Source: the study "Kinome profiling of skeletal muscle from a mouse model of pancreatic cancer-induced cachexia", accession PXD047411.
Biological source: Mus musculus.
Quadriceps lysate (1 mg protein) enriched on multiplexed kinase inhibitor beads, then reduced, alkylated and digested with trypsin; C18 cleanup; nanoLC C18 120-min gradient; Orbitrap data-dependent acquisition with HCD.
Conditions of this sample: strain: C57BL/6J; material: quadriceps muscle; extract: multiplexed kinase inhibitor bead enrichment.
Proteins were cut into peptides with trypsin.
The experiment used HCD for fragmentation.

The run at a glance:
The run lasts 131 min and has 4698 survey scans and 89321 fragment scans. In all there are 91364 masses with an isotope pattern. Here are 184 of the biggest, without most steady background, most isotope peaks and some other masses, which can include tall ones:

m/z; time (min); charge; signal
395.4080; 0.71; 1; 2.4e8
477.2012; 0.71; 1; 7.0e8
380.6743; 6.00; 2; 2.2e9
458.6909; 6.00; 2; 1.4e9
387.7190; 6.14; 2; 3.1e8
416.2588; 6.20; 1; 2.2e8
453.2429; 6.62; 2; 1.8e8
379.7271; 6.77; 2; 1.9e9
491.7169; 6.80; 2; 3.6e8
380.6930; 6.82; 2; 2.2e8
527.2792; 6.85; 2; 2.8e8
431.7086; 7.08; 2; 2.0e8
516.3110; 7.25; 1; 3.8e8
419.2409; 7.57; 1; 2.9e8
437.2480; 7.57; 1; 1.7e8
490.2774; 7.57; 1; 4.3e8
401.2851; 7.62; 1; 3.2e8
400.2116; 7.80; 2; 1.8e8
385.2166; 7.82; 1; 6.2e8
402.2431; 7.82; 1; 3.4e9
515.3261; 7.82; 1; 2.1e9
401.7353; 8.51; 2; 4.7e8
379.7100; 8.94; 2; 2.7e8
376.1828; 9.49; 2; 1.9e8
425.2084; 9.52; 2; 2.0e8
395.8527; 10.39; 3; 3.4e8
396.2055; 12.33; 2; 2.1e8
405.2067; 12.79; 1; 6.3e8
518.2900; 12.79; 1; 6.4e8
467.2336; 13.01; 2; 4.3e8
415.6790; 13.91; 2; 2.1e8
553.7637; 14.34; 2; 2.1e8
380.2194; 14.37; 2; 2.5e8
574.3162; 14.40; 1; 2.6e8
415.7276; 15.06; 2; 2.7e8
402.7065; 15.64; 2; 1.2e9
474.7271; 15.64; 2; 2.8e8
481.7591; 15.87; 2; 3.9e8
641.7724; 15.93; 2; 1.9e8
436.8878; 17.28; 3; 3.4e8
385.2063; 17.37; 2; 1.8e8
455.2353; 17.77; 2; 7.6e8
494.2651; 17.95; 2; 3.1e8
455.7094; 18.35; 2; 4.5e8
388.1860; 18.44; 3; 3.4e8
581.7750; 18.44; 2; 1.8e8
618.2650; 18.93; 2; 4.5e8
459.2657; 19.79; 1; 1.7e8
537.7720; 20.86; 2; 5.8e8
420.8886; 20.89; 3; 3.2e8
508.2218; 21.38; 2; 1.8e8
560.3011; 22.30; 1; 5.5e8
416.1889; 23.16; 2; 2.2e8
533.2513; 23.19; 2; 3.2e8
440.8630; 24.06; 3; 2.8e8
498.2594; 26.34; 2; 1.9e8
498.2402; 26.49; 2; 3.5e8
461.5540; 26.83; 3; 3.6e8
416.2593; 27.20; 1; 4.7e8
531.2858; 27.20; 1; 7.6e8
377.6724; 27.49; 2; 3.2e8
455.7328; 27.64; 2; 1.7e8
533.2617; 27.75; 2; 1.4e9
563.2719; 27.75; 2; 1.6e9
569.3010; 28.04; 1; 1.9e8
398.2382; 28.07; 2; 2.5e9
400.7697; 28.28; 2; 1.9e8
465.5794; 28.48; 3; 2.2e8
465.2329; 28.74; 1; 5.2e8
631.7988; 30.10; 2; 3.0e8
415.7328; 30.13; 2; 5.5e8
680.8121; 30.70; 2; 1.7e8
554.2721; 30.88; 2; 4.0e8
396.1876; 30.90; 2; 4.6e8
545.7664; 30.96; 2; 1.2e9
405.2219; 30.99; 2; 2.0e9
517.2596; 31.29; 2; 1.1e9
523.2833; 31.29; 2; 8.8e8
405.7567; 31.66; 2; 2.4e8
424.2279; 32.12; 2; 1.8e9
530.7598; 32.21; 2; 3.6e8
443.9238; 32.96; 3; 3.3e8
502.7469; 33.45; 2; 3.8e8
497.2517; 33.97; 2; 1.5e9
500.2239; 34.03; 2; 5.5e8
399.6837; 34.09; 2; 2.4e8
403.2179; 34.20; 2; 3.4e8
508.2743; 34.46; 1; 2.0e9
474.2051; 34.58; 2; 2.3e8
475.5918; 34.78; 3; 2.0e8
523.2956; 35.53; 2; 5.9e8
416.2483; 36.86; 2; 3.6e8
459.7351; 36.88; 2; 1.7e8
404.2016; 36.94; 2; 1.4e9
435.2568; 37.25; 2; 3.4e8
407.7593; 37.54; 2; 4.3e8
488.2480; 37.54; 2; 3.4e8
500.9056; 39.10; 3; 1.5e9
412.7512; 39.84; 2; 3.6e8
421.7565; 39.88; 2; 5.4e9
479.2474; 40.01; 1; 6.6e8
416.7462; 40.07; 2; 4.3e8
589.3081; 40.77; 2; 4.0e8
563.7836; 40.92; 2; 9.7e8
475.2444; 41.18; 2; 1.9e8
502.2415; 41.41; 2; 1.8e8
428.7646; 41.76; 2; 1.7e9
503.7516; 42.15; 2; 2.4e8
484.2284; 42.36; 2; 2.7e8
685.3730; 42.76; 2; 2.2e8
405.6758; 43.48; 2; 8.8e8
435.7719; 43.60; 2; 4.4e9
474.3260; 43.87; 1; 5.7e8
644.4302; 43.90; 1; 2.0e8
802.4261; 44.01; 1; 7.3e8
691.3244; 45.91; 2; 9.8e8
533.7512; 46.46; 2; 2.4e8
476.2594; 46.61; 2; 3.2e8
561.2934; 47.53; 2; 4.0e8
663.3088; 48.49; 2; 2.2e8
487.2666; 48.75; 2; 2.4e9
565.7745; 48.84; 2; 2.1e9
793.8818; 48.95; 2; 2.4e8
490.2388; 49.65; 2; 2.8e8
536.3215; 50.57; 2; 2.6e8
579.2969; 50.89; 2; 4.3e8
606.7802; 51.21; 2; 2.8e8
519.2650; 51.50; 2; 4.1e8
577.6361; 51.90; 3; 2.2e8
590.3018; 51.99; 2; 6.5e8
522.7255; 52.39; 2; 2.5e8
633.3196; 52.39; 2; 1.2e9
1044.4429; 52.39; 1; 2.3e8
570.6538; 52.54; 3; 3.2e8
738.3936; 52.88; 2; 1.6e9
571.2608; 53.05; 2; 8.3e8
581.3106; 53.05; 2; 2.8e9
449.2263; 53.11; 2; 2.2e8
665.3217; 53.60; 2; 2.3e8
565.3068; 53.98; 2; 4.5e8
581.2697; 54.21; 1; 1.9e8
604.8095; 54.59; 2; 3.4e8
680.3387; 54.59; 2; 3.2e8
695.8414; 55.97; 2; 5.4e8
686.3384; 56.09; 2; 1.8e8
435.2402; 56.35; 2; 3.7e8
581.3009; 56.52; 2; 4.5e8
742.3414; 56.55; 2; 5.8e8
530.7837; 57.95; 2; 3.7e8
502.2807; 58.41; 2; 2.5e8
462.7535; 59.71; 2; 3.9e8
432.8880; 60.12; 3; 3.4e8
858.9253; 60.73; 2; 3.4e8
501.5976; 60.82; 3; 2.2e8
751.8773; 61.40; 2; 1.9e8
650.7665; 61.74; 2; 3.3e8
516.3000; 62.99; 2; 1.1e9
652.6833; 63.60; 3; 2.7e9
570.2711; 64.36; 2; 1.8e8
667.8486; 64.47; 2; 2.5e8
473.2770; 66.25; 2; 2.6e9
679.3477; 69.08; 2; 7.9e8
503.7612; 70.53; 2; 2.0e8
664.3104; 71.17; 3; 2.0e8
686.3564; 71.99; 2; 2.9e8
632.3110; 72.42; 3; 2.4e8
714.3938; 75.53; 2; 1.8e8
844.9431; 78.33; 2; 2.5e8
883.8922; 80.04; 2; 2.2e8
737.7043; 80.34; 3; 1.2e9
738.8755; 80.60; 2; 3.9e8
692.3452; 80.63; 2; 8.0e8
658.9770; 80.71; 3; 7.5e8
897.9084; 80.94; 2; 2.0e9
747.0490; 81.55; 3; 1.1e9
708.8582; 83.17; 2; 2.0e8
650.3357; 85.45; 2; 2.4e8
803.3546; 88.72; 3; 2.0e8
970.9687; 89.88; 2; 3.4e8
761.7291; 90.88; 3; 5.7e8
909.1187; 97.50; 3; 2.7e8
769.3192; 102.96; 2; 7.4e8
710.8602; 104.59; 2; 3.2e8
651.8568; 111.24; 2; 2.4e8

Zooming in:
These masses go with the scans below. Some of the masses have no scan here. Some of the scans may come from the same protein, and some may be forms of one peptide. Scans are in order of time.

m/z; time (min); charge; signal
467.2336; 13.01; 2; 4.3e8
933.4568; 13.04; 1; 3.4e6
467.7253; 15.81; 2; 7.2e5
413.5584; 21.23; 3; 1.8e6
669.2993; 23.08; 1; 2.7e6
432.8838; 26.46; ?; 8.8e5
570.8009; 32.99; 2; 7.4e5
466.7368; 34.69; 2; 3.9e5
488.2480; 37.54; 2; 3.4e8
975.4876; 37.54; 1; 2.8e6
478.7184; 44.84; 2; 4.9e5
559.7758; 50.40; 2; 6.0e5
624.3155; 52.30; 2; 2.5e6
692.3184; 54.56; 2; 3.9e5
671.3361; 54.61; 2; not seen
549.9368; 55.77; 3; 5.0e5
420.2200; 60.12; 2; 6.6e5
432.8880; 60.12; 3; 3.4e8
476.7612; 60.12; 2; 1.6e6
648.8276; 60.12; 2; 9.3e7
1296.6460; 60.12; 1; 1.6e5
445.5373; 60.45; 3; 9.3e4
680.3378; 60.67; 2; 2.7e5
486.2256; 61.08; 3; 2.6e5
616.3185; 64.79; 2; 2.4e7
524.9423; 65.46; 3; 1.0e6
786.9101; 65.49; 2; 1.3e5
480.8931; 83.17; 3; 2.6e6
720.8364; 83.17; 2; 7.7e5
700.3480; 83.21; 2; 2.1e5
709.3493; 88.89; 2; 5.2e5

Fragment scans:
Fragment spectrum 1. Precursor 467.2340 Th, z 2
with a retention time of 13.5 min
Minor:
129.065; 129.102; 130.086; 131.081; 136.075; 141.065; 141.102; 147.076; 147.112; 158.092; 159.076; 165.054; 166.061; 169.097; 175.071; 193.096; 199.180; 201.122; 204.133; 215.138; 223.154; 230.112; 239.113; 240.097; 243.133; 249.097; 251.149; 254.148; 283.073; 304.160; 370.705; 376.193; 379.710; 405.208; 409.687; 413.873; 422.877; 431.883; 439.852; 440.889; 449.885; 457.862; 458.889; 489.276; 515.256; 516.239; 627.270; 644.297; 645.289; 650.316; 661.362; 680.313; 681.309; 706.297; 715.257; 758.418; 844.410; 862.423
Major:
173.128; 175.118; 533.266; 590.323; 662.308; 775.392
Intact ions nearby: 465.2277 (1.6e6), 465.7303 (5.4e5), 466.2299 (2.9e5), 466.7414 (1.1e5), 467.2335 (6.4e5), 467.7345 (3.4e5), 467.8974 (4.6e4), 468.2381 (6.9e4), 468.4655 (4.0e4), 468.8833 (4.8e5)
Annotated peaks: y1 at 175.12 | y2 at 304.16 | y3 at 405.21 | y4 at 533.27 | y5 at 662.31 | y6 at 775.39 | y7 at 862.42 | b2 at 159.08 | y1-NH3 at 158.09 | y4-H2O at 515.26 | y4-NH3 at 516.24 | y5-H2O at 644.30 | y7-H2O at 844.41 | b2-H2O at 141.07 | b3-H2O at 254.15 | a2 at 131.08 | int(SL-CO) at 173.13 | int(SL) at 201.12 | int(LE-CO) at 215.14 | int(QT) at 230.11 | int(LE) at 243.13
Likeliest peptide: ASLEQTER
Reliability: very strong
Next best: none

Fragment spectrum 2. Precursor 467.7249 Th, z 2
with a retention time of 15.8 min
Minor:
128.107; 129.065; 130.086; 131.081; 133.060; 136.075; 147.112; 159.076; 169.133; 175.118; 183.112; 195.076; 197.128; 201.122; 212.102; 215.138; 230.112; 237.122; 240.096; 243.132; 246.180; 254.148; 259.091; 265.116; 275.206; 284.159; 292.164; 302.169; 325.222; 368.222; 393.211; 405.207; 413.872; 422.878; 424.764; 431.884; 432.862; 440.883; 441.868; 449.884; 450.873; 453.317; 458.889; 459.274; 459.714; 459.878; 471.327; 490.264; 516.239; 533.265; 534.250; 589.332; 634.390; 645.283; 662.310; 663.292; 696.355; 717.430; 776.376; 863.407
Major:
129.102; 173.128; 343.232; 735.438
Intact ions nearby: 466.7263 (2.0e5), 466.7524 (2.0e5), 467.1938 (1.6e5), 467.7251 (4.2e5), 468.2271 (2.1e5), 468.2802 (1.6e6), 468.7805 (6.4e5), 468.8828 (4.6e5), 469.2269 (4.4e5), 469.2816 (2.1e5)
Against scan 1, the neutral mass is about 0.98 Da heavier. Recurring here: scan 1's b2, y1 and y3. Shifted by that mass: scan 1's y4 to 534.25, y5 to 663.29, y6 to 776.38, y7 to 863.41.
Annotated peaks: y1 at 175.12 | y3 at 405.21 | y4 at 534.25 | y5 at 663.29 | y6 at 776.38 | y7 at 863.41 | b2 at 159.08 | y4-H2O at 516.24 | y5-H2O at 645.28 | b3-H2O at 254.15 | a2 at 131.08
Likeliest peptide: ASLEQ(+0.98)TER
Reliability: very strong
Next best: none

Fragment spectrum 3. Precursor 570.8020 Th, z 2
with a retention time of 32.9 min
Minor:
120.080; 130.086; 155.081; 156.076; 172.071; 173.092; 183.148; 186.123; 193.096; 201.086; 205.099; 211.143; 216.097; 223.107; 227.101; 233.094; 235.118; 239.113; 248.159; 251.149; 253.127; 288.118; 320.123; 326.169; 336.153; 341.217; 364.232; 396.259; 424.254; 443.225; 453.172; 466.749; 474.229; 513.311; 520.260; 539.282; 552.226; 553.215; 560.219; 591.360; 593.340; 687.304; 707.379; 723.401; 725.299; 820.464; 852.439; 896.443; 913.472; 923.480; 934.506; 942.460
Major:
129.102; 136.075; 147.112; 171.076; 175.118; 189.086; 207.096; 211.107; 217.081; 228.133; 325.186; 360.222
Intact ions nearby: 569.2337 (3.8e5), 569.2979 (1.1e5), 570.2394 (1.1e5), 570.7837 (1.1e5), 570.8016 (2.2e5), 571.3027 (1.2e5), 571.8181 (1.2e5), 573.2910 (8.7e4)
Annotated peaks: y2 at 207.10 | y6 at 687.30 | y8 at 913.47 | b2 at 228.13 | b3 at 341.22 | b5 at 591.36 | b7 at 820.46 | b8 at 934.51 | y2-H2O at 189.09 | y8-NH3 at 896.44 | b2-NH3 at 211.11 | int(LLH) at 364.23
Likeliest peptide: VQLLHTQNTS
Reliability: very strong
Next best: none

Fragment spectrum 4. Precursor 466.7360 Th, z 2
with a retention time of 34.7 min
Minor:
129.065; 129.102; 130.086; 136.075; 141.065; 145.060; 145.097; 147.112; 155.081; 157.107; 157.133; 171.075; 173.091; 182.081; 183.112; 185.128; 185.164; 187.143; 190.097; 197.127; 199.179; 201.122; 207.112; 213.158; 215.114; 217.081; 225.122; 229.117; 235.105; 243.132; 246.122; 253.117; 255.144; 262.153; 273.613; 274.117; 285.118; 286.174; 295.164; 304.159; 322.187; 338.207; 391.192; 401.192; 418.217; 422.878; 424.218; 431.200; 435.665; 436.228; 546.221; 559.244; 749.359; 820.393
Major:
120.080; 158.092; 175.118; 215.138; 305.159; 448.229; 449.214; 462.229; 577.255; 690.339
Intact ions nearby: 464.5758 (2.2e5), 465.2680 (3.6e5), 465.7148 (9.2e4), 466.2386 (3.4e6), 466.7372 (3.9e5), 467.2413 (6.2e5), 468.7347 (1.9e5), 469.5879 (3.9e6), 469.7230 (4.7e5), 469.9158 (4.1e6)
Annotated peaks: y1 at 175.12 | y2 at 304.16 | y3 at 391.19 | y4 at 462.23 | y5 at 577.26 | y6 at 690.34 | b2 at 243.13 | y1-H2O at 157.11 | y1-NH3 at 158.09 | y5-H2O at 559.24 | b2-H2O at 225.12 | b3-H2O at 338.21 | a2 at 215.14 | int(LD-CO) at 201.12 | int(SE) at 217.08 | int(LD) at 229.12
Likeliest peptide: ELLDASER
Reliability: very strong
Next best: none

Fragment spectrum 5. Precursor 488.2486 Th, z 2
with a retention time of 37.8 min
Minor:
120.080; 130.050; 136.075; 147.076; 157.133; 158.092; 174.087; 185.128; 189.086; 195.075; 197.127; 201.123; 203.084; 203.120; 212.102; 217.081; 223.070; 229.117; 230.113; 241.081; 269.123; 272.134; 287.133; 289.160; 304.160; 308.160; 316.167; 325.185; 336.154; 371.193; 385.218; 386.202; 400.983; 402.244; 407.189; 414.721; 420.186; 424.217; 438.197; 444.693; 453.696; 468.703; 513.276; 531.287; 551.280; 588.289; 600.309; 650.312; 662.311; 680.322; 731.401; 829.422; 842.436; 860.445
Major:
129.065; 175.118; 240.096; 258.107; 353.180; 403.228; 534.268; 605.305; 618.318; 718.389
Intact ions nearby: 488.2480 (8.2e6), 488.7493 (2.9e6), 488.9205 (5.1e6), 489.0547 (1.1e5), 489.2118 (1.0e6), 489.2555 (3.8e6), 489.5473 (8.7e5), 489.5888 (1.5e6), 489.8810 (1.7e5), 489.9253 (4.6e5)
Annotated peaks: y1 at 175.12 | y2 at 304.16 | y3 at 403.23 | y4 at 534.27 | y5 at 605.31 | y6 at 718.39 | b2 at 258.11 | b3 at 371.19 | y1-NH3 at 158.09 | y2-NH3 at 287.13 | y3-H2O at 385.22 | y3-NH3 at 386.20 | y7-NH3 at 829.42 | y7-H2O++ at 414.72 | b2-H2O at 240.10 | b2-NH3 at 241.08 | b3-H2O at 353.18 | b4-H2O at 424.22 | a2 at 230.11 | int(LA-CO) at 157.13 | int(LA) at 185.13 | int(VE-CO) at 201.12 | int(AM) at 203.08 | int(VE) at 229.12 | int(LAM) at 316.17
Likeliest peptide: EQLAMVER
Reliability: very strong
Next best: none

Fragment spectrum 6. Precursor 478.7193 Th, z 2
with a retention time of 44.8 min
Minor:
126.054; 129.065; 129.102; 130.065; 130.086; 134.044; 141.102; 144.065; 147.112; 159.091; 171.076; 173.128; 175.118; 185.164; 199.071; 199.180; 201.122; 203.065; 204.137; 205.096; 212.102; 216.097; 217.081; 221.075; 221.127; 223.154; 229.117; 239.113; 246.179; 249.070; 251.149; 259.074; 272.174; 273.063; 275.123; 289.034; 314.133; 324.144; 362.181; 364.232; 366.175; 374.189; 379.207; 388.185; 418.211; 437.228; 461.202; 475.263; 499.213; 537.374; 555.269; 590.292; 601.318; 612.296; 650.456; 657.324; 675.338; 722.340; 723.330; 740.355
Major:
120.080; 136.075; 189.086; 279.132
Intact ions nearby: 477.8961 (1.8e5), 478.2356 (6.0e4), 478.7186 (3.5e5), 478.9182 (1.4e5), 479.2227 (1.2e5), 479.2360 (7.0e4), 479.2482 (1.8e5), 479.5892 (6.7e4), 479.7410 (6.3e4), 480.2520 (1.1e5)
Annotated peaks: y1 at 134.04 | y2 at 249.07 | y4 at 499.21 | y5 at 612.30 | y6 at 740.36 | b2 at 217.08 | y6-H2O at 722.34 | y6-NH3 at 723.33 | b2-H2O at 199.07 | a2 at 189.09
Likeliest peptide: DTQLHLDD
Reliability: strong
Next best: none

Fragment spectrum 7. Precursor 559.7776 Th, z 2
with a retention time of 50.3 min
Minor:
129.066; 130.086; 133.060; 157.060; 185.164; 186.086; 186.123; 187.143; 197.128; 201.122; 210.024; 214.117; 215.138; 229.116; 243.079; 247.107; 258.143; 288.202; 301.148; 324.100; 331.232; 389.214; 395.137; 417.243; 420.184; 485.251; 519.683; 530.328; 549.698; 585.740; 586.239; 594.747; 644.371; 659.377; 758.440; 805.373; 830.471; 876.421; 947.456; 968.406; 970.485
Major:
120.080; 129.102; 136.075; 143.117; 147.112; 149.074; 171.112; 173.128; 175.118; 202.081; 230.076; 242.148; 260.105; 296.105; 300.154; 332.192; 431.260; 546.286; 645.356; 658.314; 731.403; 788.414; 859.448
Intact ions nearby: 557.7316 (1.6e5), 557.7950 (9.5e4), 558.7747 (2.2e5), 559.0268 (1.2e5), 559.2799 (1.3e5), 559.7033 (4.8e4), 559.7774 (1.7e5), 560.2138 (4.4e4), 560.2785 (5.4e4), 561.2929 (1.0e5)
Annotated peaks: y1 at 175.12 | y2 at 288.20 | y3 at 417.24 | y4 at 546.29 | y6 at 788.41 | y7 at 859.45 | b2 at 260.11 | y8-NH3 at 970.49 | y8-H2O++ at 485.25 | b2-NH3 at 243.08
Likeliest peptide: MQAEIEELR
Reliability: very strong
Next best: none

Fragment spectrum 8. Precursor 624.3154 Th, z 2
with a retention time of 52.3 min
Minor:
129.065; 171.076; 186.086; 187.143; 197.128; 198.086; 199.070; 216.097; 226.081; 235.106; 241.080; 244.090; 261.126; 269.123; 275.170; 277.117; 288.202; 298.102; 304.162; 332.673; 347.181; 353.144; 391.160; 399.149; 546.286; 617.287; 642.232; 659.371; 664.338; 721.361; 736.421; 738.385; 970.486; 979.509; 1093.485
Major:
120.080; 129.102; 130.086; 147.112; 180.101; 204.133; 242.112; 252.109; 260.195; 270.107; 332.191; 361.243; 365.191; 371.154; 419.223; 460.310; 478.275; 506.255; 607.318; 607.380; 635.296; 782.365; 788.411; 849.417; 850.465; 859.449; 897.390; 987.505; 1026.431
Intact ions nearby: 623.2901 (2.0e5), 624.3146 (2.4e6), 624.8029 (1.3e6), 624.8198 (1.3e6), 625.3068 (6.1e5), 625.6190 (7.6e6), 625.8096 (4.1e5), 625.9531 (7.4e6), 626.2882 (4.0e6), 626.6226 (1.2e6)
Relative to scan 7, the neutral mass is about 129.08 Da heavier. Recurring here: that scan's y2, y4, y6 and y7.
Annotated peaks: y2 at 288.20 | y4 at 546.29 | y5 at 659.37 | y6 at 788.41 | y7 at 859.45 | y8 at 987.51 | b2 at 261.13 | y8-NH3 at 970.49 | b2-CH4SO at 197.13
Likeliest peptide: LM(+15.99)QAEIEELR
Reliability: strong
Next best: none

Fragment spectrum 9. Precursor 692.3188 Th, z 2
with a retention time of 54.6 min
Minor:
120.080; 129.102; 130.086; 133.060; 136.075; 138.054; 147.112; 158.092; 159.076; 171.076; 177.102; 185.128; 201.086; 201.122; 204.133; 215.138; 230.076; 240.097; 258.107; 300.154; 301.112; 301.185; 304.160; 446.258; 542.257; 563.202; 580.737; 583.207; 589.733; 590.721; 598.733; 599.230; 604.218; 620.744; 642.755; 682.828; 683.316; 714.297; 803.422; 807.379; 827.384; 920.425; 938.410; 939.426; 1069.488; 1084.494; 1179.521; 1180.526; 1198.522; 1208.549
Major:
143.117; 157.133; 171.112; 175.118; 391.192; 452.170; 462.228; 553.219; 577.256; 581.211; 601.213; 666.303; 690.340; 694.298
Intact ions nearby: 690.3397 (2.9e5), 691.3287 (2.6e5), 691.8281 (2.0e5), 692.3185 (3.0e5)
Against scan 4, this peptide measures about 451.17 Da heavier. The peaks in common include scan 4's y1, y2, y3, y4, y5 and y6. Moved by the same mass: scan 4's b2 to 694.30 (b6 here).
Annotated peaks: y1 at 175.12 | y2 at 304.16 | y3 at 391.19 | y4 at 462.23 | y5 at 577.26 | y6 at 690.34 | y7 at 803.42 | b2 at 171.11 | b3 at 300.15 | b5 at 581.21 | b6 at 694.30 | b7 at 807.38 | y1-NH3 at 158.09 | y8-H2O at 938.41 | b5-H2O at 563.20 | a2 at 143.12 | a5 at 553.22 | a6 at 666.30 | p-H2O++ at 683.32 | int(AS) at 159.08 | int(AE) at 201.09 | int(EQ-H2O) at 240.10 | int(EQ) at 258.11
Likeliest peptide: VAEQELLDASER with an aluminium ion in place of three protons (+23.958 Da) (unlocalised)
Reliability: strong
Next best: none

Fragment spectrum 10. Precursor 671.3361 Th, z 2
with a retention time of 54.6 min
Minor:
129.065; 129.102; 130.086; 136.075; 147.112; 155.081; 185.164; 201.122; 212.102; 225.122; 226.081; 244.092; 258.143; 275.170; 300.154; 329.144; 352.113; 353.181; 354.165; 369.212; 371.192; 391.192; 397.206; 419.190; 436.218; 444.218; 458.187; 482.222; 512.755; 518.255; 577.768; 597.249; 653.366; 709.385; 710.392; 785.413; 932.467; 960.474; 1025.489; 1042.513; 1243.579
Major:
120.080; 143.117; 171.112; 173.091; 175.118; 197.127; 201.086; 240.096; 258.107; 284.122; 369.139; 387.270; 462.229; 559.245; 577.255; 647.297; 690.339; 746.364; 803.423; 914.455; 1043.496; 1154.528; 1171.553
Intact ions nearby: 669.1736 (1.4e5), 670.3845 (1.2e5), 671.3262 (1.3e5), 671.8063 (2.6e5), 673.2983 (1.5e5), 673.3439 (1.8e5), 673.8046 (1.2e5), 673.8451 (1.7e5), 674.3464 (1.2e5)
Compared with scan 9, the neutral mass is about 41.97 Da lighter. The peaks in common include that scan's b2, b3, y1, y3, y4, y5, y6 and y7.
Annotated peaks: y1 at 175.12 | y3 at 391.19 | y4 at 462.23 | y5 at 577.26 | y6 at 690.34 | y7 at 803.42 | y8 at 914.46 | y9 at 1042.51 | y10 at 1171.55 | b2 at 171.11 | b3 at 300.15 | y4-H2O at 444.22 | y5-H2O at 559.25 | y7-H2O at 785.41 | y9-NH3 at 1025.49 | y9-H2O++ at 512.76 | y10-NH3 at 1154.53 | y10-NH3++ at 577.77 | a2 at 143.12 | int(AE-CO) at 173.09 | int(E(-18.01)L-CO) at 197.13 | int(AE) at 201.09 | int(QE(-18.01)-CO) at 212.10 | int(E(-18.01)L) at 225.12 | int(QE(-18.01)) at 240.10 | int(EQ) at 258.11 | int(AEQ) at 329.14 | int(QE(-18.01)L) at 353.18 | int(EQE(-18.01)) at 369.14 | int(EQE(-18.01)L) at 482.22
Likeliest peptide: VAEQE(-18.01)LLDASER
Reliability: strong
Next best: none

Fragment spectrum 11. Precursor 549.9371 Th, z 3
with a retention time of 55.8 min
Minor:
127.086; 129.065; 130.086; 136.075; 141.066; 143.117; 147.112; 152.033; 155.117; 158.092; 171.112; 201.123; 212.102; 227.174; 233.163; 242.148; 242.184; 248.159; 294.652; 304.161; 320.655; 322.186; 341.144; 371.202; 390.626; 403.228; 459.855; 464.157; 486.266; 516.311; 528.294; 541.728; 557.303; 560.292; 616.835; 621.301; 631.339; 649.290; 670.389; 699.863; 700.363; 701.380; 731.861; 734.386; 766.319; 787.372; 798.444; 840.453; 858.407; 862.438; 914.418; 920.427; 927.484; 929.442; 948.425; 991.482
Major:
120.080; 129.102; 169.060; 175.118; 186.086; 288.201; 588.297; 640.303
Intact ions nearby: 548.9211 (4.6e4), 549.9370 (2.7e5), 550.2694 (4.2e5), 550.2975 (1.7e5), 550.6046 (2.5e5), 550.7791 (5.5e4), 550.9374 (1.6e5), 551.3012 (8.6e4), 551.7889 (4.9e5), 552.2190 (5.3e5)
Against scan 5, the neutral mass is about 672.31 Da heavier. Recurring here: that scan's y1, y2 and y3.
Annotated peaks: y1 at 175.12 | y2 at 304.16 | y3 at 403.23 | y5 at 621.30 | y6 at 734.39 | y7 at 862.44 | y8 at 991.48 | y9++ at 560.29 | y10++ at 616.84 | y12++ at 731.86 | b2 at 186.09 | b8 at 914.42 | y4-CH4SO at 486.27 | y5-CH4SO at 557.30 | y6-CH4SO at 670.39 | y7-CH4SO at 798.44 | y8-CH4SO at 927.48 | y9-CH4SO++ at 528.29 | y12-CH4SO++ at 699.86 | y13-NH3++ at 787.37 | b2-NH3 at 169.06 | a2 at 158.09 | y12-CH4SO++ isotope at 700.36
Likeliest peptide: GQDDLKEQLAM(+15.99)VER
Reliability: very strong
Next best: none

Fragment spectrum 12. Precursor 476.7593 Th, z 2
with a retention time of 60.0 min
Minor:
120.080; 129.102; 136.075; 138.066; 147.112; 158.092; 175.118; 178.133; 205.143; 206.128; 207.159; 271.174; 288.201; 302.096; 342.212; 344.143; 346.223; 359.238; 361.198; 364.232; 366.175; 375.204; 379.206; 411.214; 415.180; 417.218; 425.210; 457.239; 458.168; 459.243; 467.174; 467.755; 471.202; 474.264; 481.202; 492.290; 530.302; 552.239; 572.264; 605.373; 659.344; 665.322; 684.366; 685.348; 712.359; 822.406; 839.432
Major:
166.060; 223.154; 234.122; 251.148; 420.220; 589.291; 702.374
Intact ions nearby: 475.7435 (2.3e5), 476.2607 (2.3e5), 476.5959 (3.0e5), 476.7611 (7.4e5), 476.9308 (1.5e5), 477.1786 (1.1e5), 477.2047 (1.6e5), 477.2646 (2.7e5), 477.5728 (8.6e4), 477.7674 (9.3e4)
Annotated peaks: y1 at 175.12 | y2 at 288.20 | y3 at 359.24 | y4 at 474.26 | y5 at 589.29 | y6 at 702.37 | y7 at 839.43 | y7++ at 420.22 | b2 at 251.15 | b3 at 364.23 | b6 at 665.32 | y1-NH3 at 158.09 | y2-NH3 at 271.17 | y3-NH3 at 342.21 | y4-NH3 at 457.24 | y5-NH3 at 572.26 | y6-H2O at 684.37 | y6-NH3 at 685.35 | y7-NH3 at 822.41 | y7-H2O++ at 411.21 | b3-H2O at 346.22 | a2 at 223.15 | p-H2O++ at 467.76 | int(DDA) at 302.10 | int(LDD) at 344.14 | int(HLD) at 366.18 | int(LDDA) at 415.18 | int(HLDD) at 481.20
Likeliest peptide: LHLDDALR
Reliability: very strong
Next best: none

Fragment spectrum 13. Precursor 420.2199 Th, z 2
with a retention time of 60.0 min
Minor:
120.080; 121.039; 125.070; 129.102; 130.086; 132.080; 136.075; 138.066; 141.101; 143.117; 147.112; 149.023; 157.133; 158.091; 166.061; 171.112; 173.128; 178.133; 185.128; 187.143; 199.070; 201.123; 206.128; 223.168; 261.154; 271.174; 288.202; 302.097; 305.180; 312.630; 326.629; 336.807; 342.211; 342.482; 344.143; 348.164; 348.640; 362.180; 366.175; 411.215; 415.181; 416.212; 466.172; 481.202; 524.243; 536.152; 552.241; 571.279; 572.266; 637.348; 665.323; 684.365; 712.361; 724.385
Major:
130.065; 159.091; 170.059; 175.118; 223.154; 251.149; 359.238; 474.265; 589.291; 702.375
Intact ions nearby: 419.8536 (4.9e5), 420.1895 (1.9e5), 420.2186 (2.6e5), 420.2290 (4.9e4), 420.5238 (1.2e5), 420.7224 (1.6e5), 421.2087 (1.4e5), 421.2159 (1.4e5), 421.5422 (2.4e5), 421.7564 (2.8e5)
Against scan 12, the neutral mass is about 113.08 Da lighter. The two peak together, so the shorter may have broken off the longer in the ion source. Recurring here: that scan's y1, y2, y3, y4, y5 and y6. Shifted by that mass: that scan's b3 to 251.15 (b2 here), b6 to 552.24 (b5 here).
Annotated peaks: y1 at 175.12 | y2 at 288.20 | y3 at 359.24 | y4 at 474.27 | y5 at 589.29 | y6 at 702.38 | b2 at 251.15 | b3 at 366.18 | b4 at 481.20 | b5 at 552.24 | b6 at 665.32 | y1-NH3 at 158.09 | y2-NH3 at 271.17 | y3-NH3 at 342.21 | y5-H2O at 571.28 | y5-NH3 at 572.27 | y6-H2O at 684.37 | b3-H2O at 348.16 | a2 at 223.15 | a5 at 524.24 | p-H2O++ at 411.22 | int(AL-CO) at 157.13 | int(AL) at 185.13 | int(DDA) at 302.10 | int(LDD) at 344.14 | int(LDDA) at 415.18
Likeliest peptide: HLDDALR
Reliability: very strong
Next best: none

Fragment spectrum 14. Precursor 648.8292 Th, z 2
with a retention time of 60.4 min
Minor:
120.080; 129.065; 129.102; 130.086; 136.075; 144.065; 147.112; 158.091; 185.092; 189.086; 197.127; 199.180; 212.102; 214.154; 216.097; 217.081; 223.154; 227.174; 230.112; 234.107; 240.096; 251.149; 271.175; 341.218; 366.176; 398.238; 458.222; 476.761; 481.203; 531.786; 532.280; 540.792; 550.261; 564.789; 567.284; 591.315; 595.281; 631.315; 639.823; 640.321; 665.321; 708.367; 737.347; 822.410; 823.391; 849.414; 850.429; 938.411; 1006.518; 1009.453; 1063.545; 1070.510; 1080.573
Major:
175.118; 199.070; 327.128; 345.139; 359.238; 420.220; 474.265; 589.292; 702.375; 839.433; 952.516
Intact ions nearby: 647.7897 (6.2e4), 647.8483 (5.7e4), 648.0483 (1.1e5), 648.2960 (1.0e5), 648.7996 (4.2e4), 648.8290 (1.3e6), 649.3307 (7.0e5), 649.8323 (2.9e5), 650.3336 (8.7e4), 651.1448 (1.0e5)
Against scan 6, the neutral mass is about 340.22 Da heavier. Recurring here: scan 6's b2. Shifted by that mass: that scan's y1 to 474.27 (y4 here), y2 to 589.29 (y5 here), y4 to 839.43 (y7 here), y5 to 952.52 (y8 here), y6 to 1080.57 (y9 here).
Annotated peaks: y1 at 175.12 | y3 at 359.24 | y4 at 474.27 | y5 at 589.29 | y6 at 702.38 | y7 at 839.43 | y7++ at 420.22 | y8 at 952.52 | y8++ at 476.76 | y9 at 1080.57 | y9++ at 540.79 | y10++ at 591.32 | b2 at 217.08 | b3 at 345.14 | b4 at 458.22 | b5 at 595.28 | b6 at 708.37 | b7 at 823.39 | b8 at 938.41 | b9 at 1009.45 | y1-NH3 at 158.09 | y2-NH3 at 271.18 | y7-NH3 at 822.41 | y9-NH3 at 1063.55 | y9-H2O++ at 531.79 | y9-NH3++ at 532.28 | b2-H2O at 199.07 | b3-H2O at 327.13 | a2 at 189.09 | a5 at 567.28 | p-H2O++ at 639.82 | int(TQ-H2O) at 212.10 | int(LH-CO) at 223.15 | int(TQ) at 230.11 | int(LH) at 251.15 | int(HLD) at 366.18 | int(HLDD) at 481.20 | p-H2O++ isotope at 640.32
Likeliest peptide: DTQLHLDDALR
Reliability: very strong
Next best: none

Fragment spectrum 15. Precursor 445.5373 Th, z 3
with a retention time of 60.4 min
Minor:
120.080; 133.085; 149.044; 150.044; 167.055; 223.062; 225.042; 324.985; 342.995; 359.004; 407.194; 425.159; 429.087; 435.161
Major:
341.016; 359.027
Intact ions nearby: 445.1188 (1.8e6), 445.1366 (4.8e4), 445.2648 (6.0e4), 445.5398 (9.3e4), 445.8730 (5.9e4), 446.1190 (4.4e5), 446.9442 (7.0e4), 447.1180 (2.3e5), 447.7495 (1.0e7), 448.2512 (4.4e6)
Annotated peaks: nothing assigned
Likeliest peptide: not identified

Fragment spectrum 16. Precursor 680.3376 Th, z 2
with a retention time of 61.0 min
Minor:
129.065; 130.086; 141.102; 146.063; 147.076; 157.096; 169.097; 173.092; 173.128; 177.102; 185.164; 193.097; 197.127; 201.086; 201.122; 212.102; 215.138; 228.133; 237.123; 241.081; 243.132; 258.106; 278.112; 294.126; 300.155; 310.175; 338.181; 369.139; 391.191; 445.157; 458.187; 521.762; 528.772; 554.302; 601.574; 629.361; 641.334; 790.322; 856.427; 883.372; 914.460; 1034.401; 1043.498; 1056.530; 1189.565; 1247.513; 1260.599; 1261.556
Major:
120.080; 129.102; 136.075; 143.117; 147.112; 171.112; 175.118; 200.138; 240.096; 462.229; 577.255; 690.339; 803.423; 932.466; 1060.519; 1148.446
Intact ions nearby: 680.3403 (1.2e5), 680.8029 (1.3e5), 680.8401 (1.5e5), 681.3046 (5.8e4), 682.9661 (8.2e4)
Relative to scan 10, the neutral mass is about 18.00 Da heavier. Shared peaks include that scan's b2, b3, y1, y3, y4, y5, y6 and y7. Shifted by that mass: that scan's y8 to 932.47, y9 to 1060.52, y10 to 1189.57.
Annotated peaks: y1 at 175.12 | y3 at 391.19 | y4 at 462.23 | y5 at 577.26 | y6 at 690.34 | y7 at 803.42 | y8 at 932.47 | y9 at 1060.52 | y10 at 1189.57 | y11 at 1260.60 | b2 at 171.11 | b3 at 300.16 | y8-H2O at 914.46 | y9-NH3 at 1043.50 | y9-H2O++ at 521.76 | a2 at 143.12 | int(AE-CO) at 173.09 | int(AE) at 201.09 | int(EL-CO) at 215.14 | int(EQ-H2O) at 240.10 | int(EL) at 243.13 | int(EQ) at 258.11 | int(AEQE) at 458.19
Likeliest peptide: VAEQELLDASER
Reliability: very strong
Next best: none

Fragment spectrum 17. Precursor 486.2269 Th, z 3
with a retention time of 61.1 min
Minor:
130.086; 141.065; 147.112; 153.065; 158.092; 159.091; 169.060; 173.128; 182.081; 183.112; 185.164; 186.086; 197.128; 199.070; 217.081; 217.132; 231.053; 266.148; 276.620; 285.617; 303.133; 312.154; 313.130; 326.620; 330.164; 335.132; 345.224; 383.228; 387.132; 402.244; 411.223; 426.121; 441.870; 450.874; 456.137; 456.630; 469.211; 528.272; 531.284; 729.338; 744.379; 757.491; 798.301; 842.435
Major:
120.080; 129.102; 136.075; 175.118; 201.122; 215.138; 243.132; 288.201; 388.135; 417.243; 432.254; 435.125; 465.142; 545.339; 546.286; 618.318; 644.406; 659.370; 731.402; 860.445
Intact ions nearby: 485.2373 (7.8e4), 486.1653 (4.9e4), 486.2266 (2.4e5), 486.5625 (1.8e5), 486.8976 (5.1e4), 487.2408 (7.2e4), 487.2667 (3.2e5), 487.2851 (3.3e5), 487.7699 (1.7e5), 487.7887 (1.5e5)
Relative to scan 8, the neutral mass is about 209.04 Da heavier. The peaks in common include that scan's y2, y4 and y5.
Annotated peaks: y1 at 175.12 | y2 at 288.20 | y3 at 417.24 | y4 at 546.29 | y5 at 659.37 | b2 at 186.09 | b7 at 798.30 | y4-H2O at 528.27 | b2-NH3 at 169.06 | a2 at 158.09
Likeliest peptide: ANLM(+15.99)QAEIEELR plus an aluminium ion in place of three protons (+23.958 Da), site not determined
Reliability: strong
Next best: none

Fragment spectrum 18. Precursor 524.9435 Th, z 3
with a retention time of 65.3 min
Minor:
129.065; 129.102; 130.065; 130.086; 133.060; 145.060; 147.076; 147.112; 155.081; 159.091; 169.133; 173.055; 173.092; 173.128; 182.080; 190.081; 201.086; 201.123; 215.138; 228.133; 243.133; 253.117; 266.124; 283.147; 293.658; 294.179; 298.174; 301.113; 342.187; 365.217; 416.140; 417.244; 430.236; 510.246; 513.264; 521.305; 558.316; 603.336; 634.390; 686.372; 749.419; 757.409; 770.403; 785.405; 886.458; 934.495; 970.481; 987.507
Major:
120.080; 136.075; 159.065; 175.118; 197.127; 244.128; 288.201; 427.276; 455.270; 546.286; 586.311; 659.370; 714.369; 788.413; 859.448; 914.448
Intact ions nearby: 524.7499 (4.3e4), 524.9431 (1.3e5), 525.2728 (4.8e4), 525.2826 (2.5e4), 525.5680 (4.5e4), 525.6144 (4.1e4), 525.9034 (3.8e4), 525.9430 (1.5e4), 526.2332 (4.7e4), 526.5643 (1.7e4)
Against scan 7, this peptide measures about 454.27 Da heavier. Recurring here: scan 7's y1, y2, y3, y4, y6 and y7. Shifted by that mass: scan 7's b2 to 714.37 (b6 here).
Annotated peaks: y1 at 175.12 | y2 at 288.20 | y3 at 417.24 | y4 at 546.29 | y5 at 659.37 | y6 at 788.41 | y7 at 859.45 | y8 at 987.51 | b3 at 342.19 | b4 at 455.27 | b5 at 586.31 | b5++ at 293.66 | b6 at 714.37 | b7 at 785.41 | b8 at 914.45 | y6-H2O at 770.40 | y8-NH3 at 970.48 | a4 at 427.28 | a5 at 558.32 | a6 at 686.37 | a7 at 757.41 | a8 at 886.46 | int(AE-CO) at 173.09 | int(AE) at 201.09 | int(EI-CO) at 215.14 | int(NL) at 228.13 | int(EI) at 243.13
Likeliest peptide: RANLMQAEIEELR
Reliability: very strong
Next best: none

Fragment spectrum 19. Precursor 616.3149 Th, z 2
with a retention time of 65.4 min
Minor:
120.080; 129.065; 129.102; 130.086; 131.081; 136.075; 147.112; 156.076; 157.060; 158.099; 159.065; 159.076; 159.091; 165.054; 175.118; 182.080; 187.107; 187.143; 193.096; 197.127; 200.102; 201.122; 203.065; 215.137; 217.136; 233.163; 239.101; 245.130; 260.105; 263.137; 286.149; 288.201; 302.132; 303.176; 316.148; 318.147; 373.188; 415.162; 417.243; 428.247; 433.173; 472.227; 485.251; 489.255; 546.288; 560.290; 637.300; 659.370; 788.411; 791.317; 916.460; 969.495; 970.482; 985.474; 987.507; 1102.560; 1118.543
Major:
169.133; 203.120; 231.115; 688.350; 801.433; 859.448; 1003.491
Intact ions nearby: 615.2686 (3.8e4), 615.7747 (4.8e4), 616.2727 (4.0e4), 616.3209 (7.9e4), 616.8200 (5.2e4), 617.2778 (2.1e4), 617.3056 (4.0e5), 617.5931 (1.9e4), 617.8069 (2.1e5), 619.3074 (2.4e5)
Compared with scan 8, the neutral mass is about 16.00 Da lighter. Shared peaks include that scan's y2, y4, y5, y6, y7 and y8. Moved by the same mass: that scan's b2 to 245.13.
Annotated peaks: y1 at 175.12 | y2 at 288.20 | y3 at 417.24 | y4 at 546.29 | y5 at 659.37 | y6 at 788.41 | y7 at 859.45 | y8 at 987.51 | y9 at 1118.54 | b2 at 245.13 | b3 at 373.19 | y8-H2O at 969.50 | y8-NH3 at 970.48 | y8-H2O++ at 485.25 | a2 at 217.14
Likeliest peptide: LMQAEIEELR
Reliability: very strong
Next best: none

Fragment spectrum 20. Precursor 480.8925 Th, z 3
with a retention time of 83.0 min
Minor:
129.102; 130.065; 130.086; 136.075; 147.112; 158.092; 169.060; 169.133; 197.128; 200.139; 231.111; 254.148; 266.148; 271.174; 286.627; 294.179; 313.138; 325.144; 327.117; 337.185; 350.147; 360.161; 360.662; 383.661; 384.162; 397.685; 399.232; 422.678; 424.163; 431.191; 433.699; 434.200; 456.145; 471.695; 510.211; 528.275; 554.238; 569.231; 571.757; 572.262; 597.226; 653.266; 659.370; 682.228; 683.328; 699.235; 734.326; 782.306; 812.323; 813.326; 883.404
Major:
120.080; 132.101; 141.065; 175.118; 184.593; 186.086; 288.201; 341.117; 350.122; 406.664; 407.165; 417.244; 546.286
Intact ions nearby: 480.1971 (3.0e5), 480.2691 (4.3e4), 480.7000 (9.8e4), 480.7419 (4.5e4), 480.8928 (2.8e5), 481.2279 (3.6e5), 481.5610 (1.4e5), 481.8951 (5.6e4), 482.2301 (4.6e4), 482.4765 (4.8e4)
Compared with scan 17, this peptide measures about 16.00 Da lighter. Recurring here: scan 17's b2, y1, y2, y3, y4 and y5. Shifted by that mass: that scan's b7 to 782.31.
Annotated peaks: y1 at 175.12 | y2 at 288.20 | y3 at 417.24 | y4 at 546.29 | y5 at 659.37 | y7 at 883.40 | y9++ at 571.76 | b2 at 186.09 | b7 at 782.31 | y3-H2O at 399.23 | y4-H2O at 528.28 | y6-H2O++ at 397.69 | b2-NH3 at 169.06 | a2 at 158.09 | a3 at 271.17
Likeliest peptide: ANLMQAEIEELR and an aluminium ion in place of three protons (+23.958 Da), position not fixed by the fragments
Reliability: strong
Next best: none

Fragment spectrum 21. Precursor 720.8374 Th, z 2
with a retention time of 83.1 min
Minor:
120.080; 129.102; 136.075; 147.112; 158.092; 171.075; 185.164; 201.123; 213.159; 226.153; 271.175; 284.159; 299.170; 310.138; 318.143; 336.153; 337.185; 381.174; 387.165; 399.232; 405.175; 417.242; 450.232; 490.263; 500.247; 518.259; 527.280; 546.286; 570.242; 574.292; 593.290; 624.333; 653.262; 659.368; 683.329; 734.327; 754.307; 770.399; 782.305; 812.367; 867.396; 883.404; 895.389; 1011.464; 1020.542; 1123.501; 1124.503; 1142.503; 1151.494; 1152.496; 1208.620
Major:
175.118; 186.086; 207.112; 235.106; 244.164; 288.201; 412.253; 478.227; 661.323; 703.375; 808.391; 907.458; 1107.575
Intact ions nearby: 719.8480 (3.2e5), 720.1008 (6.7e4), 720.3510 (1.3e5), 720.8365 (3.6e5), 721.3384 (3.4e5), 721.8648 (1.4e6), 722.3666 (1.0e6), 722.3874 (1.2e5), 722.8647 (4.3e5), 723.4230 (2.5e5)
The same neutral mass as scan 20, at another charge and at about the same time. Recurring here: scan 20's b2, b7, y1, y2, y3, y4, y5 and y7.
Annotated peaks: y1 at 175.12 | y2 at 288.20 | y3 at 417.24 | y4 at 546.29 | y5 at 659.37 | y6 at 812.37 | y7 at 883.40 | y8 at 1011.46 | y9 at 1142.50 | b2 at 186.09 | b3 at 299.17 | b7 at 782.31 | b8 at 895.39 | y3-H2O at 399.23 | y9-H2O at 1124.50 | a2 at 158.09 | a3 at 271.18 | a7 at 754.31 | a8 at 867.40
Likeliest peptide: ANLMQAEIEELR with an aluminium ion in place of three protons (+23.958 Da); the site is not settled
Reliability: strong
Next best: none

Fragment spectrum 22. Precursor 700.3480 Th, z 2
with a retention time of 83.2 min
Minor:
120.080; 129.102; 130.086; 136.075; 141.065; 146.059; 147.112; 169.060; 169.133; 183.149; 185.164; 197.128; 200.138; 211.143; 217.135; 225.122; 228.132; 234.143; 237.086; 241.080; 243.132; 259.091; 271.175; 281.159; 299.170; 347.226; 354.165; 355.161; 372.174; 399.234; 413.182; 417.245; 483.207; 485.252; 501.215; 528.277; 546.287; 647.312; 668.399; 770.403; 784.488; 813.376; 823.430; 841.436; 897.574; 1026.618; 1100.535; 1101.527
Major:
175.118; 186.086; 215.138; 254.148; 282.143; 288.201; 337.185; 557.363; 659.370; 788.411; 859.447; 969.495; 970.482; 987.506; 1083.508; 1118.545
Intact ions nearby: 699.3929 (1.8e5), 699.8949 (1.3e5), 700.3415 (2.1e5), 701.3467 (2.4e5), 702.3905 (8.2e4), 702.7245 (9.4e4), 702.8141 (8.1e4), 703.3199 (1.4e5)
Relative to scan 20, this peptide measures about 40.97 Da lighter. Shared peaks include scan 20's y1, y2, y3, y4 and y5.
Annotated peaks: y1 at 175.12 | y2 at 288.20 | y3 at 417.25 | y4 at 546.29 | y5 at 659.37 | y6 at 788.41 | y7 at 859.45 | y8 at 987.51 | y9 at 1118.55 | b2 at 169.06 | b3 at 282.14 | b4 at 413.18 | y2-NH3 at 271.18 | y3-H2O at 399.23 | y4-H2O at 528.28 | y6-H2O at 770.40 | y7-H2O at 841.44 | y8-H2O at 969.50 | y8-NH3 at 970.48 | y8-H2O++ at 485.25 | y9-H2O at 1100.54 | y9-NH3 at 1101.53 | a2 at 141.07 | a3 at 254.15 | int(EI-CO) at 215.14 | int(EI-H2O) at 225.12 | int(EE-H2O) at 241.08 | int(EI) at 243.13 | int(EE) at 259.09 | int(EIE-H2O) at 354.17 | int(EIE) at 372.17 | int(EIEE) at 501.22
Likeliest peptide: AN(-17.03)LMQAEIEELR
Reliability: weak
Next best: none

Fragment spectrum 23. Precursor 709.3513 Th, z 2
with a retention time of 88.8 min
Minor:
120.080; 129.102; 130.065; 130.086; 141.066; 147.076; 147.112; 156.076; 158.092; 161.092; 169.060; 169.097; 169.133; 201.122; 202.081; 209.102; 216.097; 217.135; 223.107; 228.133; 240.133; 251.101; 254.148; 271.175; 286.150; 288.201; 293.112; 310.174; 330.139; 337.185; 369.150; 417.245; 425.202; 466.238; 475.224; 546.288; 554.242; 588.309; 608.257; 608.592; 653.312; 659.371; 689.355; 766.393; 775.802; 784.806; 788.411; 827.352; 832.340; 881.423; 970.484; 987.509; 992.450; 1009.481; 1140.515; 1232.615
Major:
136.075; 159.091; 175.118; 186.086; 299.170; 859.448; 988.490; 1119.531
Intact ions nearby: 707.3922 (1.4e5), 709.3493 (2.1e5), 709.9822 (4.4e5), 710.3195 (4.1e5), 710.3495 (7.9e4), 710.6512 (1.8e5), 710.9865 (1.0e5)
Compared with scan 20, the neutral mass is about 22.97 Da lighter. Recurring here: that scan's b2, y1, y2, y3, y4 and y5.
Annotated peaks: y1 at 175.12 | y2 at 288.20 | y3 at 417.25 | y4 at 546.29 | y5 at 659.37 | y6 at 788.41 | y7 at 859.45 | y8 at 988.49 | y9 at 1119.53 | y10 at 1232.62 | b2 at 186.09 | b3 at 299.17 | y8-H2O at 970.48 | b2-NH3 at 169.06 | a2 at 158.09 | a3 at 271.18 | int(NL) at 228.13
Likeliest peptide: ANLMQ(+0.98)AEIEELR
Reliability: very strong
Next best: none

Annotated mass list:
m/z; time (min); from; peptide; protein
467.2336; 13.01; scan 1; ASLEQTER; Myh4
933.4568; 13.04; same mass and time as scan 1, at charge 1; ASLEQTER; Myh4
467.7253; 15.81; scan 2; ASLEQ(+0.98)TER; Myh4
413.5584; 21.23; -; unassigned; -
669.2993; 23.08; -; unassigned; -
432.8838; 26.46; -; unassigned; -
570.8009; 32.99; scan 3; VQLLHTQNTS; Myh4 (or a close relative)
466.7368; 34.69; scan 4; ELLDASER; Myh4 (or a close relative)
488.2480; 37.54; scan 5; EQLAMVER; Myh4 (or a close relative)
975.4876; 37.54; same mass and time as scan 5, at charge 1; EQLAMVER; Myh4 (or a close relative)
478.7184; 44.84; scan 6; DTQLHLDD; Myh4 (or a close relative)
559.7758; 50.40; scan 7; MQAEIEELR; Myh4
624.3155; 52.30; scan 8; LM(+15.99)QAEIEELR; Myh4
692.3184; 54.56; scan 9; VAEQELLDASER with an aluminium ion in place of three protons (+23.958 Da); the site is not settled; Myh4
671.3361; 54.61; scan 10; VAEQE(-18.01)LLDASER; Myh4
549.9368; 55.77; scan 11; GQDDLKEQLAM(+15.99)VER; Myh4
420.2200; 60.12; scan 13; HLDDALR; Myh4 (or a close relative)
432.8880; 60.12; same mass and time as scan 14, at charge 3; DTQLHLDDALR; Myh4 (or a close relative)
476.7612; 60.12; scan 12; LHLDDALR; Myh4 (or a close relative)
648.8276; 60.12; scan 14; DTQLHLDDALR; Myh4 (or a close relative)
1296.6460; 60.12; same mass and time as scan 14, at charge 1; DTQLHLDDALR; Myh4 (or a close relative)
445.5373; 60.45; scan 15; unassigned; -
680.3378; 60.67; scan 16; VAEQELLDASER; Myh4
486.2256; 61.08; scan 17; ANLM(+15.99)QAEIEELR with an aluminium ion in place of three protons (+23.958 Da) (unlocalised); Myh4
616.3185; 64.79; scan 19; LMQAEIEELR; Myh4
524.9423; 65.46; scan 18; RANLMQAEIEELR; Myh4
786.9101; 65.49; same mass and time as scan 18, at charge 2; RANLMQAEIEELR; Myh4
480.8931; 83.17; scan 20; ANLMQAEIEELR with an aluminium ion in place of three protons (+23.958 Da); the site is not settled; Myh4
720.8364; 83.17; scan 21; ANLMQAEIEELR with an aluminium ion in place of three protons (+23.958 Da) (unlocalised); Myh4
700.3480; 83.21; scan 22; AN(-17.03)LMQAEIEELR (uncertain); Myh4, if the peptide is right
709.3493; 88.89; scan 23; ANLMQ(+0.98)AEIEELR; Myh4

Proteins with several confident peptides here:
- Scans 1, 2, 3, 4, 5, 6, 7, 8, 9, 10, 11, 12, 13, 14, 16, 17, 18, 19, 20, 21 and 23: 14 peptides of Myosin-4 (Myh4, Q5SX39). These scans cover residues 1656-1701 and 1705-1726 of its 1939 residues. 7 of the peptides could also come from a close relative. Scan 22 may belong here too.